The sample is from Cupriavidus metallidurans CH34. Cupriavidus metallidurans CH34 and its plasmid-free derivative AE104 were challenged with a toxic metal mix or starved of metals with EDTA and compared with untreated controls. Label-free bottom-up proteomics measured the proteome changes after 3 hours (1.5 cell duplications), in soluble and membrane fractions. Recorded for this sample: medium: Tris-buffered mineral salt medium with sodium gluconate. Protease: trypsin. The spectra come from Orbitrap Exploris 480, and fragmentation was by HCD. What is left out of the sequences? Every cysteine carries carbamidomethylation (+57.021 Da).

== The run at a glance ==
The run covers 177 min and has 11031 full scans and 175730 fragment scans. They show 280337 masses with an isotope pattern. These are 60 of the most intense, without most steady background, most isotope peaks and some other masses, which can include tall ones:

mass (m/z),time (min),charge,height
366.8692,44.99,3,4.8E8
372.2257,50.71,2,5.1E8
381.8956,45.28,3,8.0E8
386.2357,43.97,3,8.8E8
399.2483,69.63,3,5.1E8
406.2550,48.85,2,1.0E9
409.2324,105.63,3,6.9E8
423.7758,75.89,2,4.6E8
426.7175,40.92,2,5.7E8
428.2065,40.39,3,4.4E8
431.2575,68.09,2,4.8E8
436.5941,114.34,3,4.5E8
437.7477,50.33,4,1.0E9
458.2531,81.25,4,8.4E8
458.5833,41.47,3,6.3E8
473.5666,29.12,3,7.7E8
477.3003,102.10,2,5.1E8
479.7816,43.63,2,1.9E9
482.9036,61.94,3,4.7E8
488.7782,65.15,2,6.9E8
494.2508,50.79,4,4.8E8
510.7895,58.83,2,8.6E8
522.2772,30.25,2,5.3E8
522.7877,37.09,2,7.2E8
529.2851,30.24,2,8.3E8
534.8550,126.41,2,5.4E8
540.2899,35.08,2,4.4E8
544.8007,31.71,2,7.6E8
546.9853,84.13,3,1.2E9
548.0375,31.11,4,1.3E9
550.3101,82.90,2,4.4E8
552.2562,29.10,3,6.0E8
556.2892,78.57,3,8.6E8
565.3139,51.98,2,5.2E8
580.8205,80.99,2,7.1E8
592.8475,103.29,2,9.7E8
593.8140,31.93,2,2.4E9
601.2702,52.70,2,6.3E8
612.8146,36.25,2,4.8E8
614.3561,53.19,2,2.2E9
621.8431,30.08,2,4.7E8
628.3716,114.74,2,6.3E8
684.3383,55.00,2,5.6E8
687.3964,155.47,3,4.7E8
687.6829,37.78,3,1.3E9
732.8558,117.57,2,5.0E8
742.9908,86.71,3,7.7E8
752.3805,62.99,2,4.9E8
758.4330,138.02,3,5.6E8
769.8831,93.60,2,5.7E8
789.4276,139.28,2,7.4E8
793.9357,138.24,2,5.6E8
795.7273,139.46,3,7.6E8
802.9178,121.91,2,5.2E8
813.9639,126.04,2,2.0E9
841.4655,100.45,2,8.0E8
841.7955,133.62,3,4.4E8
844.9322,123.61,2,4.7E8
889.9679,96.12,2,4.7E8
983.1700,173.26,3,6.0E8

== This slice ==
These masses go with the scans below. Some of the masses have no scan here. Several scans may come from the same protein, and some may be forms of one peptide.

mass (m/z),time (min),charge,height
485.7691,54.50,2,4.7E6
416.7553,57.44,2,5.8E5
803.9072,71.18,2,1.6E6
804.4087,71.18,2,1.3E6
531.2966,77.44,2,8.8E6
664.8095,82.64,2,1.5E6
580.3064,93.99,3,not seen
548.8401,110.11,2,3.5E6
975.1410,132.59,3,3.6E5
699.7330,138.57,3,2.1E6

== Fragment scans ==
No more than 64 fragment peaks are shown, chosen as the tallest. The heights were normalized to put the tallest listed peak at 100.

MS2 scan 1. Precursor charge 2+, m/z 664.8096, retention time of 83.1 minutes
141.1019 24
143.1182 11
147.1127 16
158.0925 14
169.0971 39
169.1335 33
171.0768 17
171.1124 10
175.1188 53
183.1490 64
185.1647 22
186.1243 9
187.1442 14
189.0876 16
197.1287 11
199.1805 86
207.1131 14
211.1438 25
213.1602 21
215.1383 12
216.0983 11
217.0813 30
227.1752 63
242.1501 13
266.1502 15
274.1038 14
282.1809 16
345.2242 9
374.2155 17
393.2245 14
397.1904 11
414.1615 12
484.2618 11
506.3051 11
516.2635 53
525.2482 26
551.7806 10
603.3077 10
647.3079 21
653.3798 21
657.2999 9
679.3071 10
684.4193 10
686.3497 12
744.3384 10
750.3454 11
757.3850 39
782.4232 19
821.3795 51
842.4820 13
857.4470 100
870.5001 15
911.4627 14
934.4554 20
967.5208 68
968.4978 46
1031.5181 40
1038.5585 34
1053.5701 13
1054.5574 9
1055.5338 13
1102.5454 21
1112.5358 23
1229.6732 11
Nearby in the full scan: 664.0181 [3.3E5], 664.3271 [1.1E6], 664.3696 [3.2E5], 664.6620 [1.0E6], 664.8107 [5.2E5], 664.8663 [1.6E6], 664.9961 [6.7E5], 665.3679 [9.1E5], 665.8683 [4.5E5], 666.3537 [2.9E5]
Candidates:
  TDGSGEEFLAFR | 99%
From: Chemotaxis protein CheW (cheW, Q1LH23)
Explained peaks:
141.1019 24 none
143.1182 11 none
147.1127 16 none
158.0925 14 y1-17
169.0971 39 none
169.1335 33 none
171.0768 17 none
171.1124 10 none
175.1188 53 y1
183.1490 64 none
185.1647 22 none
186.1243 9 none
187.1442 14 none
189.0876 16 a2
197.1287 11 none
199.1805 86 none
207.1131 14 none
211.1438 25 none
213.1602 21 none
215.1383 12 none
216.0983 11 none
217.0813 30 b2
227.1752 63 none
242.1501 13 none
266.1502 15 none
274.1038 14 b3
282.1809 16 none
345.2242 9 none
374.2155 17 none
393.2245 14 y3
397.1904 11 none
414.1615 12 none
484.2618 11 none
506.3051 11 y4
516.2635 53 none
525.2482 26 none
551.7806 10 none
603.3077 10 none
647.3079 21 none
653.3798 21 y5
657.2999 9 none
679.3071 10 none
684.4193 10 none
686.3497 12 none
744.3384 10 none
750.3454 11 none
757.3850 39 none
782.4232 19 y6
821.3795 51 none
842.4820 13 none
857.4470 100 none
870.5001 15 none
911.4627 14 y7
934.4554 20 none
967.5208 68 none
968.4978 46 y8
1031.5181 40 none
1038.5585 34 none
1053.5701 13 none
1054.5574 9 none
1055.5338 13 y9
1102.5454 21 none
1112.5358 23 y10
1229.6732 11 none
Looks chimeric with: LIAPIAM[+15.9949]EEGLR, 2+, precursor 664.87. Ions: b2 227.1752, y3 345.2242, y5 603.3077, y6 750.3454, y7 821.3795, y9 1031.5181

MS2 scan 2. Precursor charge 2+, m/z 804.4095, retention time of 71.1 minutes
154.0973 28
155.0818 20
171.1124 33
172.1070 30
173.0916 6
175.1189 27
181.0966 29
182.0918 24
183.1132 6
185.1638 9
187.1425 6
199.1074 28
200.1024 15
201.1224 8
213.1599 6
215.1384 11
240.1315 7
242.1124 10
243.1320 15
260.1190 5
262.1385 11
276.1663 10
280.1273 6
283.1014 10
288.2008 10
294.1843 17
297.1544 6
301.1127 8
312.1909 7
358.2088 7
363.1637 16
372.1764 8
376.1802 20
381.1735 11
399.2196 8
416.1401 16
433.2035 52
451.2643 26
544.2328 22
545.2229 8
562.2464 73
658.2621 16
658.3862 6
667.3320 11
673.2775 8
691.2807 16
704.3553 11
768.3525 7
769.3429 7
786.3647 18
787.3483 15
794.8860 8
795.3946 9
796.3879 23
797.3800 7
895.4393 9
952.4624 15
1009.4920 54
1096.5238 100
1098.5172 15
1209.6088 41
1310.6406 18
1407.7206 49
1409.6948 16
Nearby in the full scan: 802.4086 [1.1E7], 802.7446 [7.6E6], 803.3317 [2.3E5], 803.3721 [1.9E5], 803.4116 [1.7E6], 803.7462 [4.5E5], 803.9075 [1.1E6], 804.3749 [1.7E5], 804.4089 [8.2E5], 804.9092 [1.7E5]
Candidates:
  QAPTLSGGVETDYIR as its M+1 isotope | 99%
From: Chemotaxis protein CheW (cheW, Q1LH23)
Explained peaks:
154.0973 28 none
155.0818 20 none
171.1124 33 PT-28 internal
172.1070 30 a2
173.0916 6 none
175.1189 27 y1
181.0966 29 PT-18 internal
182.0918 24 b2-18
183.1132 6 LS-18 internal
185.1638 9 none
187.1425 6 TL-28 internal
199.1074 28 PT internal
200.1024 15 b2
201.1224 8 LS internal
213.1599 6 none
215.1384 11 TL internal
240.1315 7 none
242.1124 10 none
243.1320 15 none
260.1190 5 none
262.1385 11 none
276.1663 10 none
280.1273 6 b3-17
283.1014 10 none
288.2008 10 y2
294.1843 17 none
297.1544 6 b3
301.1127 8 none
312.1909 7 PTL internal
358.2088 7 none
363.1637 16 none
372.1764 8 none
376.1802 20 none
381.1735 11 b4-17
399.2196 8 PTLS internal
416.1401 16 none
433.2035 52 none
451.2643 26 y3
544.2328 22 none
545.2229 8 none
562.2464 73 none
658.2621 16 none
658.3862 6 none
667.3320 11 y5
673.2775 8 none
691.2807 16 none
704.3553 11 y13^2
768.3525 7 none
769.3429 7 none
786.3647 18 none
787.3483 15 none
794.8860 8 none
795.3946 9 precursor-17^2
796.3879 23 y6
797.3800 7 none
895.4393 9 y7
952.4624 15 y8
1009.4920 54 y9
1096.5238 100 y10
1098.5172 15 none
1209.6088 41 y11
1310.6406 18 y12
1407.7206 49 y13
1409.6948 16 none

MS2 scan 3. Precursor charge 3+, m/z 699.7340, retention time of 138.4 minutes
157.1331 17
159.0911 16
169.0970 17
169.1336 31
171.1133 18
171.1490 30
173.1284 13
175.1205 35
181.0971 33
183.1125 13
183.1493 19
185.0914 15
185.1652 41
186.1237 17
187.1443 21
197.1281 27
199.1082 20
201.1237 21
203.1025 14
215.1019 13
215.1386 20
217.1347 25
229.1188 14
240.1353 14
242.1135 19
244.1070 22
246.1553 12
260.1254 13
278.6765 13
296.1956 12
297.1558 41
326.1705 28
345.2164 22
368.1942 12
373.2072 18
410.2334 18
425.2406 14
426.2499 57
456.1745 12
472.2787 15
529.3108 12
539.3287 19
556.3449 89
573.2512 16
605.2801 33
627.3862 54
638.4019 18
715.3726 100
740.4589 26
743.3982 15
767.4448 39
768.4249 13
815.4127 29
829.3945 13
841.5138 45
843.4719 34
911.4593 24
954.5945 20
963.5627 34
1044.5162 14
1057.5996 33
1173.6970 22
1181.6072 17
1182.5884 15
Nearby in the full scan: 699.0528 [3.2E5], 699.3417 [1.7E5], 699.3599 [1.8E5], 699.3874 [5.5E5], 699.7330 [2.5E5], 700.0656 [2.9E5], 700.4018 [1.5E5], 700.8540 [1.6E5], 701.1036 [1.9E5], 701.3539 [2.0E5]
Candidates:
  TTGIVVDGVSDVLTLAPAQIK | 99%
From: Chemotaxis protein CheW (cheW, Q1LH23)
Explained peaks:
157.1331 17 none
159.0911 16 none
169.0970 17 none
169.1336 31 none
171.1133 18 none
171.1490 30 none
173.1284 13 none
175.1205 35 none
181.0971 33 none
183.1125 13 none
183.1493 19 none
185.0914 15 b2-18
185.1652 41 none
186.1237 17 none
187.1443 21 none
197.1281 27 none
199.1082 20 none
201.1237 21 none
203.1025 14 b2
215.1019 13 none
215.1386 20 none
217.1347 25 none
229.1188 14 none
240.1353 14 APA internal
242.1135 19 b3-18
244.1070 22 none
246.1553 12 none
260.1254 13 b3
278.6765 13 y5^2
296.1956 12 none
297.1558 41 PAQ internal
326.1705 28 none
345.2164 22 none
368.1942 12 APAQ internal
373.2072 18 b4
410.2334 18 none
425.2406 14 none
426.2499 57 none
456.1745 12 none
472.2787 15 b5
529.3108 12 none
539.3287 19 y5-17
556.3449 89 y5
573.2512 16 none
605.2801 33 none
627.3862 54 y6
638.4019 18 none
715.3726 100 none
740.4589 26 y7
743.3982 15 b8
767.4448 39 none
768.4249 13 none
815.4127 29 none
829.3945 13 none
841.5138 45 y8
843.4719 34 none
911.4593 24 none
954.5945 20 y9
963.5627 34 none
1044.5162 14 b11
1057.5996 33 none
1173.6970 22 none
1181.6072 17 none
1182.5884 15 none

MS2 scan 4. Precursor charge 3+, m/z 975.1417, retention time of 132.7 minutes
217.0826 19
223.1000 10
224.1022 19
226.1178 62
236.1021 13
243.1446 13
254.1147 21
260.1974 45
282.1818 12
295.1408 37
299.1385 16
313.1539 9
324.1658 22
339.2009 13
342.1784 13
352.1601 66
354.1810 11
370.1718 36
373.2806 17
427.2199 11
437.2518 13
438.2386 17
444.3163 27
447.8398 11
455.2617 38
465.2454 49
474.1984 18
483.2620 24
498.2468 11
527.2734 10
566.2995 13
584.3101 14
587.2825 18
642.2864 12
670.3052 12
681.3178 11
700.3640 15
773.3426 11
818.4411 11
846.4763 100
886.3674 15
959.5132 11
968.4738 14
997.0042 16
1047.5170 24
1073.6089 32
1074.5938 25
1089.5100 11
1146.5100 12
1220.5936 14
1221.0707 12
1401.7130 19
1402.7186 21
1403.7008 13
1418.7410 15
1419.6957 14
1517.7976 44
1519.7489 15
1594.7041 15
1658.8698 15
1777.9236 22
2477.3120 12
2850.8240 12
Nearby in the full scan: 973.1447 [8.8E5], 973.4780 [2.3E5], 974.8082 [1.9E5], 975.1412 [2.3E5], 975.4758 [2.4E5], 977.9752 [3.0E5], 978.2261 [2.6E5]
Candidates: unknown

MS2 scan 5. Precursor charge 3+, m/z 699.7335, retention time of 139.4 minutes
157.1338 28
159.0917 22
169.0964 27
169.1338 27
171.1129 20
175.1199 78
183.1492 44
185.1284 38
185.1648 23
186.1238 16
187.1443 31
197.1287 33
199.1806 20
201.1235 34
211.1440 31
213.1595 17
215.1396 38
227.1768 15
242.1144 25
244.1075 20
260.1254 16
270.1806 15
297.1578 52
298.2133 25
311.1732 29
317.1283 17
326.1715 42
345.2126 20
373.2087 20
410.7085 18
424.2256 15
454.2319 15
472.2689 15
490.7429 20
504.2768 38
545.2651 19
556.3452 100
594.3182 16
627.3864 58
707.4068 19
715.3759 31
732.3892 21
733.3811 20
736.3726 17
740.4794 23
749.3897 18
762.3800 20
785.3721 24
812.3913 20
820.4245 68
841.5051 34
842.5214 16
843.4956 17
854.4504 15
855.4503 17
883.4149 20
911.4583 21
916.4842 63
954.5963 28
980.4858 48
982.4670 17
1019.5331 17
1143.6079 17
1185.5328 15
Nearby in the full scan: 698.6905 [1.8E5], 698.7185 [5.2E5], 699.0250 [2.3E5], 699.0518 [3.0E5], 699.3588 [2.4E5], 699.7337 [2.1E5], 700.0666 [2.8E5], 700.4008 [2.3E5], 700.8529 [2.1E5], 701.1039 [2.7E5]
The same precursor as scan 3. The peaks in common include that scan's b3, b4, b5, y5, y6, y8 and y9.
Candidates:
  TTGIVVDGVSDVLTLAPAQIK | 90%
From: Chemotaxis protein CheW (cheW, Q1LH23)
Explained peaks:
157.1338 28 none
159.0917 22 none
169.0964 27 none
169.1338 27 none
171.1129 20 none
175.1199 78 none
183.1492 44 none
185.1284 38 none
185.1648 23 none
186.1238 16 none
187.1443 31 none
197.1287 33 none
199.1806 20 none
201.1235 34 none
211.1440 31 none
213.1595 17 none
215.1396 38 none
227.1768 15 none
242.1144 25 b3-18
244.1075 20 none
260.1254 16 b3
270.1806 15 none
297.1578 52 none
298.2133 25 none
311.1732 29 none
317.1283 17 none
326.1715 42 none
345.2126 20 a4
373.2087 20 b4
410.7085 18 none
424.2256 15 none
454.2319 15 none
472.2689 15 b5
490.7429 20 none
504.2768 38 none
545.2651 19 none
556.3452 100 y5
594.3182 16 none
627.3864 58 y6
707.4068 19 none
715.3759 31 none
732.3892 21 none
733.3811 20 none
736.3726 17 none
740.4794 23 y7
749.3897 18 none
762.3800 20 none
785.3721 24 none
812.3913 20 none
820.4245 68 none
841.5051 34 y8
842.5214 16 none
843.4956 17 none
854.4504 15 none
855.4503 17 none
883.4149 20 none
911.4583 21 none
916.4842 63 none
954.5963 28 y9
980.4858 48 none
982.4670 17 none
1019.5331 17 none
1143.6079 17 b12
1185.5328 15 none

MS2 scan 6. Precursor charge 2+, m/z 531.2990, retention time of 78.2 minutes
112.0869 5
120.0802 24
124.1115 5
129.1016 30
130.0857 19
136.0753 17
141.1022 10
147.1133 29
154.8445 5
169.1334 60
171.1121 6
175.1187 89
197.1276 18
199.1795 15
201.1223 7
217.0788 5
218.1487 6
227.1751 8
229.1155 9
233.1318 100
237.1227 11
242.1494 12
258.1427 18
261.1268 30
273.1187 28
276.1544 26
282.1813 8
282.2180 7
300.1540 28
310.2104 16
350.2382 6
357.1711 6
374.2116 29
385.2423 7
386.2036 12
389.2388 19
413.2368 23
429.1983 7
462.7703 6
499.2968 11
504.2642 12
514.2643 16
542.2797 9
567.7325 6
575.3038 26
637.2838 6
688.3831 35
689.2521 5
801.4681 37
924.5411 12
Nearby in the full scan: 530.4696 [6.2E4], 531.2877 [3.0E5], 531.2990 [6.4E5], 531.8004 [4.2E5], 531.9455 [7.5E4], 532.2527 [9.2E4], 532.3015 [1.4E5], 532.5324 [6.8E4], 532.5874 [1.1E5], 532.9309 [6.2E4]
Candidates:
  M[+15.9949]LILADIEK | 99%
From: Chemotaxis protein CheW (cheW, Q1LH23)
Explained peaks:
112.0869 5 none
120.0802 24 none
124.1115 5 none
129.1016 30 y1-18
130.0857 19 y1-17
136.0753 17 none
141.1022 10 none
147.1133 29 y1
154.8445 5 none
169.1334 60 none
171.1121 6 none
175.1187 89 none
197.1276 18 b2-64
199.1795 15 LI-28 internal
201.1223 7 DI-28 internal
217.0788 5 none
218.1487 6 none
227.1751 8 LI internal
229.1155 9 DI internal
233.1318 100 a2
237.1227 11 none
242.1494 12 none
258.1427 18 y2-18
261.1268 30 b2
273.1187 28 none
276.1544 26 y2
282.1813 8 none
282.2180 7 none
300.1540 28 LAD internal
310.2104 16 b3-64
350.2382 6 none
357.1711 6 none
374.2116 29 b3
385.2423 7 none
386.2036 12 none
389.2388 19 y3
413.2368 23 ILAD internal
429.1983 7 ADIE internal
462.7703 6 none
499.2968 11 precursor-64^2
504.2642 12 y4
514.2643 16 none
542.2797 9 none
567.7325 6 none
575.3038 26 y5
637.2838 6 none
688.3831 35 y6
689.2521 5 none
801.4681 37 y7
924.5411 12 none

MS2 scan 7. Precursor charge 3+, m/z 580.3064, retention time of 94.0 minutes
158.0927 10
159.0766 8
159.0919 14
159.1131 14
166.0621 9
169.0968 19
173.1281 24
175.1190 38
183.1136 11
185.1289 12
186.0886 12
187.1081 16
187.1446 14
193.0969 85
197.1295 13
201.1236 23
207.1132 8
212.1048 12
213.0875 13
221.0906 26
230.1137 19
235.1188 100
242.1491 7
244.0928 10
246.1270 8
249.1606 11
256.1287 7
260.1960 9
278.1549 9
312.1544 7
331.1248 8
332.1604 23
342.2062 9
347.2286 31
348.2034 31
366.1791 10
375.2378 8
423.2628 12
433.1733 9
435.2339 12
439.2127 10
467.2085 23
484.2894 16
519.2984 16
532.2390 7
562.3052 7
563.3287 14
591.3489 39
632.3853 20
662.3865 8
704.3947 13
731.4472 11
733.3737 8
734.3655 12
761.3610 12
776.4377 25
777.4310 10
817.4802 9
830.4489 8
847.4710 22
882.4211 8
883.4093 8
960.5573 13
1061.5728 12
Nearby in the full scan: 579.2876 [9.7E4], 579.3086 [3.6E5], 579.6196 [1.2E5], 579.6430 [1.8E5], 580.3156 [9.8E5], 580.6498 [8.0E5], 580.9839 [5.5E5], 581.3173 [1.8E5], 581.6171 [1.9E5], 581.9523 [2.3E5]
Candidates:
  GYETVTQIANAPAYLK | 99%
From: Chemotaxis protein CheW (cheW, Q1LH23)
Explained peaks:
158.0927 10 none
159.0766 8 none
159.0919 14 none
159.1131 14 none
166.0621 9 none
169.0968 19 none
173.1281 24 none
175.1190 38 none
183.1136 11 none
185.1289 12 none
186.0886 12 none
187.1081 16 none
187.1446 14 none
193.0969 85 a2
197.1295 13 none
201.1236 23 none
207.1132 8 none
212.1048 12 none
213.0875 13 none
221.0906 26 b2
230.1137 19 none
235.1188 100 none
242.1491 7 none
244.0928 10 none
246.1270 8 none
249.1606 11 none
256.1287 7 none
260.1960 9 y2
278.1549 9 none
312.1544 7 none
331.1248 8 none
332.1604 23 PAY internal
342.2062 9 none
347.2286 31 none
348.2034 31 none
366.1791 10 none
375.2378 8 none
423.2628 12 y3
433.1733 9 b4-18
435.2339 12 none
439.2127 10 none
467.2085 23 none
484.2894 16 none
519.2984 16 none
532.2390 7 b5-18
562.3052 7 none
563.3287 14 none
591.3489 39 y5
632.3853 20 none
662.3865 8 y6
704.3947 13 none
731.4472 11 none
733.3737 8 none
734.3655 12 none
761.3610 12 b7-18
776.4377 25 y7
777.4310 10 none
817.4802 9 none
830.4489 8 y8-17
847.4710 22 y8
882.4211 8 none
883.4093 8 none
960.5573 13 y9
1061.5728 12 none
Looks chimeric with: VSDQVIAGLMK, 2+, precursor 580.82. Ions: b2 187.1081, y2 278.1549, y5 519.2984, y6 632.3853, y7 731.4472, y10 1061.5728

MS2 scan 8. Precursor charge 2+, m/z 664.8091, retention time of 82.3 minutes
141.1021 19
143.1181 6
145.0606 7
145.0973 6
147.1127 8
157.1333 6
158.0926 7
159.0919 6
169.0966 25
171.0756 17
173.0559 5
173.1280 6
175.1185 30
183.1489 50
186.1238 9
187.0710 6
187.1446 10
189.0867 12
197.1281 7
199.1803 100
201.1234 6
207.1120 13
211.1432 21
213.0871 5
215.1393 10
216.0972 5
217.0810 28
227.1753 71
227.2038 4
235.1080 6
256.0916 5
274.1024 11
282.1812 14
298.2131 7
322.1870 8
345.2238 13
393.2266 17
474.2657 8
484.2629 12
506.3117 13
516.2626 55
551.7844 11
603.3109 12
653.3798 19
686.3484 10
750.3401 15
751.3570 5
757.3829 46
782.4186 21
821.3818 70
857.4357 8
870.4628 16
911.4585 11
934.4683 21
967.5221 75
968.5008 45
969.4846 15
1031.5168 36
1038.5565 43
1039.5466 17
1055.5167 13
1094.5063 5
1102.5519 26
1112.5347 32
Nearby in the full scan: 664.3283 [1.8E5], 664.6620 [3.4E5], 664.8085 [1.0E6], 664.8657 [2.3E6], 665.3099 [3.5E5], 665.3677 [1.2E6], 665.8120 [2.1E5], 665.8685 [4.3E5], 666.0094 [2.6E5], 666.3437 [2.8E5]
Same precursor as scan 1. Recurring here: scan 1's y1, y3, y4, y5, y6, y7, y9 and y10.
Candidates:
  TDGSGEEFLAFR | 99%
From: Chemotaxis protein CheW (cheW, Q1LH23)
Explained peaks:
141.1021 19 none
143.1181 6 none
145.0606 7 none
145.0973 6 none
147.1127 8 none
157.1333 6 none
158.0926 7 y1-17
159.0919 6 none
169.0966 25 none
171.0756 17 none
173.0559 5 none
173.1280 6 none
175.1185 30 y1
183.1489 50 none
186.1238 9 none
187.0710 6 none
187.1446 10 none
189.0867 12 a2
197.1281 7 none
199.1803 100 none
201.1234 6 none
207.1120 13 none
211.1432 21 none
213.0871 5 none
215.1393 10 none
216.0972 5 none
217.0810 28 b2
227.1753 71 none
227.2038 4 none
235.1080 6 none
256.0916 5 b3-18
274.1024 11 b3
282.1812 14 none
298.2131 7 none
322.1870 8 y2
345.2238 13 none
393.2266 17 y3
474.2657 8 none
484.2629 12 none
506.3117 13 y4
516.2626 55 none
551.7844 11 none
603.3109 12 none
653.3798 19 y5
686.3484 10 none
750.3401 15 none
751.3570 5 none
757.3829 46 none
782.4186 21 y6
821.3818 70 none
857.4357 8 none
870.4628 16 none
911.4585 11 y7
934.4683 21 none
967.5221 75 none
968.5008 45 none
969.4846 15 none
1031.5168 36 none
1038.5565 43 none
1039.5466 17 none
1055.5167 13 y9
1094.5063 5 none
1102.5519 26 none
1112.5347 32 y10

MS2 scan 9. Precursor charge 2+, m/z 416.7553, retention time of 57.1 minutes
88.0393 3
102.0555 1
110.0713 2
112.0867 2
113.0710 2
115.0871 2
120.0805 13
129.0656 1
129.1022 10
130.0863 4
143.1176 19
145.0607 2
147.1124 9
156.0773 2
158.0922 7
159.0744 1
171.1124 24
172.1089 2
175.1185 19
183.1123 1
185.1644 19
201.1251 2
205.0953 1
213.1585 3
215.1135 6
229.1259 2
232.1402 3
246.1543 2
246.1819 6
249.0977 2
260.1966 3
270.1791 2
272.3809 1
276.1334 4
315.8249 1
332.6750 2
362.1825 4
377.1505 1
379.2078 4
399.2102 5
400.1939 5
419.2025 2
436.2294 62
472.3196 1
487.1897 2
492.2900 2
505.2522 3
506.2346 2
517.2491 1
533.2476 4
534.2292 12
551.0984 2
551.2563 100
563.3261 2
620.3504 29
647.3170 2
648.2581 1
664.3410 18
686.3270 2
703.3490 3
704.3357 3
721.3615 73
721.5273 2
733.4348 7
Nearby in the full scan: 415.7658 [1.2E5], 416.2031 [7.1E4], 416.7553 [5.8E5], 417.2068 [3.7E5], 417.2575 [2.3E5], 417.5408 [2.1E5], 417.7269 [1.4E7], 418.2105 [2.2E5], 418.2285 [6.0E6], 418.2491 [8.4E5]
Candidates: unidentified

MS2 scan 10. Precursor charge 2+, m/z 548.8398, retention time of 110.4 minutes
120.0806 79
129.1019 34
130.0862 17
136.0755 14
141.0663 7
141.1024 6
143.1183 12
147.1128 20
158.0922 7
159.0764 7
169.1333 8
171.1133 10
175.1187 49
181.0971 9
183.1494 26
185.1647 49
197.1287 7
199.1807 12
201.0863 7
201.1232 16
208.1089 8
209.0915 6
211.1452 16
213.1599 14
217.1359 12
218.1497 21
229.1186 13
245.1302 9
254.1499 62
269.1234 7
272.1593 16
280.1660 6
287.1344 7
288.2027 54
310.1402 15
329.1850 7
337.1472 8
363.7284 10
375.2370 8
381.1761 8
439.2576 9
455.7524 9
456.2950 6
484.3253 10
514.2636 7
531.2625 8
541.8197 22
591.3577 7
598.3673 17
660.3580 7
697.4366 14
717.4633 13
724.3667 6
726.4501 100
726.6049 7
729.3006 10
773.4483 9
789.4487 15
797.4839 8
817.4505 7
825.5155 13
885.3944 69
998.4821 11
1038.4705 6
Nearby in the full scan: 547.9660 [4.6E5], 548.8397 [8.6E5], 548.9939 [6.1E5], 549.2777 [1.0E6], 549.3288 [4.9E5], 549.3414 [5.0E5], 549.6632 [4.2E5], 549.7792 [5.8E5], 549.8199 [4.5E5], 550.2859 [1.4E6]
Candidates:
  GTIVPIIDLR | 99%
From: Chemotaxis protein CheW (cheW, Q1LH23)
Explained peaks:
120.0806 79 none
129.1019 34 none
130.0862 17 none
136.0755 14 none
141.0663 7 b2-18
141.1024 6 none
143.1183 12 none
147.1128 20 none
158.0922 7 y1-17
159.0764 7 b2
169.1333 8 none
171.1133 10 none
175.1187 49 y1
181.0971 9 none
183.1494 26 none
185.1647 49 none
197.1287 7 none
199.1807 12 none
201.0863 7 none
201.1232 16 none
208.1089 8 none
209.0915 6 none
211.1452 16 none
213.1599 14 none
217.1359 12 none
218.1497 21 none
229.1186 13 none
245.1302 9 none
254.1499 62 b3-18
269.1234 7 none
272.1593 16 b3
280.1660 6 none
287.1344 7 none
288.2027 54 y2
310.1402 15 none
329.1850 7 none
337.1472 8 none
363.7284 10 y6^2
375.2370 8 none
381.1761 8 none
439.2576 9 PIID internal
455.7524 9 none
456.2950 6 none
484.3253 10 none
514.2636 7 none
531.2625 8 none
541.8197 22 none
591.3577 7 none
598.3673 17 none
660.3580 7 none
697.4366 14 none
717.4633 13 none
724.3667 6 none
726.4501 100 y6
726.6049 7 none
729.3006 10 none
773.4483 9 none
789.4487 15 none
797.4839 8 none
817.4505 7 none
825.5155 13 y7
885.3944 69 none
998.4821 11 none
1038.4705 6 none

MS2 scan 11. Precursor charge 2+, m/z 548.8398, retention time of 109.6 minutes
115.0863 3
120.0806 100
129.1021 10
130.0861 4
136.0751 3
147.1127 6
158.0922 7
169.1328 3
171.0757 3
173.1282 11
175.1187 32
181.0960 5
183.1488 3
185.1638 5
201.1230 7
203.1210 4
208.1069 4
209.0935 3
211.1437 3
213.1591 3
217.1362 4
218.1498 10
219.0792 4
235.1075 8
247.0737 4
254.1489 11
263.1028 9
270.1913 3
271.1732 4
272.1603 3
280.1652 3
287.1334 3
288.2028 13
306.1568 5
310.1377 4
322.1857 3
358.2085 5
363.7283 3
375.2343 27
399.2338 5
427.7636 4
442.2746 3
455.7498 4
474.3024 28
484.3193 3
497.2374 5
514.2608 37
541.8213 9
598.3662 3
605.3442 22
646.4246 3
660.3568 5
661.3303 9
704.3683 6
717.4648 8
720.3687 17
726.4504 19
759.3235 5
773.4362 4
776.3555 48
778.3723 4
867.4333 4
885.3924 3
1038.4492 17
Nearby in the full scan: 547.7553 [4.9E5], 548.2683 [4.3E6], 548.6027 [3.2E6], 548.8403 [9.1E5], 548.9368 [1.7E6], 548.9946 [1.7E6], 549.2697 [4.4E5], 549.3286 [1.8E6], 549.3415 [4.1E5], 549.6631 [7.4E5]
The same precursor as scan 10. Recurring here: scan 10's b3, y1, y2, y6 and y6^2.
Candidates:
  GTIVPIIDLR | 90%
From: Chemotaxis protein CheW (cheW, Q1LH23)
Explained peaks:
115.0863 3 none
120.0806 100 none
129.1021 10 none
130.0861 4 none
136.0751 3 none
147.1127 6 none
158.0922 7 y1-17
169.1328 3 none
171.0757 3 none
173.1282 11 none
175.1187 32 y1
181.0960 5 none
183.1488 3 none
185.1638 5 none
201.1230 7 none
203.1210 4 none
208.1069 4 none
209.0935 3 none
211.1437 3 none
213.1591 3 none
217.1362 4 none
218.1498 10 none
219.0792 4 none
235.1075 8 none
247.0737 4 none
254.1489 11 b3-18
263.1028 9 none
270.1913 3 none
271.1732 4 y2-17
272.1603 3 b3
280.1652 3 none
287.1334 3 none
288.2028 13 y2
306.1568 5 none
310.1377 4 none
322.1857 3 none
358.2085 5 none
363.7283 3 y6^2
375.2343 27 none
399.2338 5 none
427.7636 4 none
442.2746 3 none
455.7498 4 none
474.3024 28 none
484.3193 3 none
497.2374 5 none
514.2608 37 none
541.8213 9 none
598.3662 3 none
605.3442 22 none
646.4246 3 none
660.3568 5 none
661.3303 9 none
704.3683 6 none
717.4648 8 none
720.3687 17 none
726.4504 19 y6
759.3235 5 none
773.4362 4 none
776.3555 48 none
778.3723 4 none
867.4333 4 none
885.3924 3 none
1038.4492 17 none
Looks chimeric with: RLEDFDFDMVSIR, 3+, precursor 548.27. Ions: b2 270.1913, y3 375.2343, b3 399.2338, y4 474.3024, b4 514.2608, y5 605.3442, b5 661.3303, y6 720.3687, b6 776.3555, y7 867.4333, b8 1038.4492

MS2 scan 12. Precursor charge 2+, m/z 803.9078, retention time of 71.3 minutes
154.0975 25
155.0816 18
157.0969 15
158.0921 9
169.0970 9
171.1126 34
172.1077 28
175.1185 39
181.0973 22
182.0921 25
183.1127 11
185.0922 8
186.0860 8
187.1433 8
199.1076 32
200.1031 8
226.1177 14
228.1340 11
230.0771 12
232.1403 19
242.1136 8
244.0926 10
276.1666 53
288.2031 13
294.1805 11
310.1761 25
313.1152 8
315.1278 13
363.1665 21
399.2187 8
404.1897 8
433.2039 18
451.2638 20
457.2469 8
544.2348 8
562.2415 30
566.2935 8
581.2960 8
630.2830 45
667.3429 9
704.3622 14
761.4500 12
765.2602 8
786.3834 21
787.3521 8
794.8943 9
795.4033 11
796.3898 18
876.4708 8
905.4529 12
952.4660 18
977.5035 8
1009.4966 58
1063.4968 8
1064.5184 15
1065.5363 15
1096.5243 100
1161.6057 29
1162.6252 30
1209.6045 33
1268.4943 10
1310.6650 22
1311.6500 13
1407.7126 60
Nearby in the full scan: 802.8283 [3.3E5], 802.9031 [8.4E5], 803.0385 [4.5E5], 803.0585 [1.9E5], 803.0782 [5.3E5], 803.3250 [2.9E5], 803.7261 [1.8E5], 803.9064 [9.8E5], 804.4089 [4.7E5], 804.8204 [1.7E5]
Candidates:
  QAPTLSGGVETDYIR | 99%
From: Chemotaxis protein CheW (cheW, Q1LH23)
Explained peaks:
154.0975 25 none
155.0816 18 none
157.0969 15 GV internal
158.0921 9 y1-17
169.0970 9 AP internal
171.1126 34 PT-28 internal
172.1077 28 a2
175.1185 39 y1
181.0973 22 PT-18 internal
182.0921 25 b2-18
183.1127 11 none
185.0922 8 none
186.0860 8 none
187.1433 8 none
199.1076 32 PT internal
200.1031 8 b2
226.1177 14 none
228.1340 11 none
230.0771 12 none
232.1403 19 none
242.1136 8 none
244.0926 10 none
276.1666 53 none
288.2031 13 y2
294.1805 11 none
310.1761 25 none
313.1152 8 none
315.1278 13 none
363.1665 21 none
399.2187 8 none
404.1897 8 none
433.2039 18 none
451.2638 20 y3
457.2469 8 none
544.2348 8 none
562.2415 30 none
566.2935 8 y4
581.2960 8 b6-17
630.2830 45 none
667.3429 9 y5
704.3622 14 y13^2
761.4500 12 none
765.2602 8 none
786.3834 21 none
787.3521 8 none
794.8943 9 precursor-18^2
795.4033 11 precursor-17^2
796.3898 18 y6
876.4708 8 none
905.4529 12 none
952.4660 18 y8
977.5035 8 none
1009.4966 58 y9
1063.4968 8 none
1064.5184 15 none
1065.5363 15 none
1096.5243 100 y10
1161.6057 29 none
1162.6252 30 none
1209.6045 33 y11
1268.4943 10 none
1310.6650 22 y12
1311.6500 13 none
1407.7126 60 y13

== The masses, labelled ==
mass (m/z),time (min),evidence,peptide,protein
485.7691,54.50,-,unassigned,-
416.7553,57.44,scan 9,unassigned,-
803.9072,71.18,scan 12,QAPTLSGGVETDYIR,cheW
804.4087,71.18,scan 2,QAPTLSGGVETDYIR as its M+1 isotope,cheW
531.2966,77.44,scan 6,M[+15.9949]LILADIEK,cheW
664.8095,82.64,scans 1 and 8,TDGSGEEFLAFR,cheW
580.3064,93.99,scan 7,GYETVTQIANAPAYLK,cheW
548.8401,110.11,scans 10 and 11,GTIVPIIDLR,cheW
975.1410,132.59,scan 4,unassigned,-
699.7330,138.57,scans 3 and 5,TTGIVVDGVSDVLTLAPAQIK,cheW

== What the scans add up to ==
- Scans 1, 2, 3, 5, 6, 7, 8, 10, 11 and 12: 6 peptides of Chemotaxis protein CheW (cheW, Q1LH23). These scans cover residues 29-40, 58-73, 80-89, 114-149 and 158-166 of its 183 residues.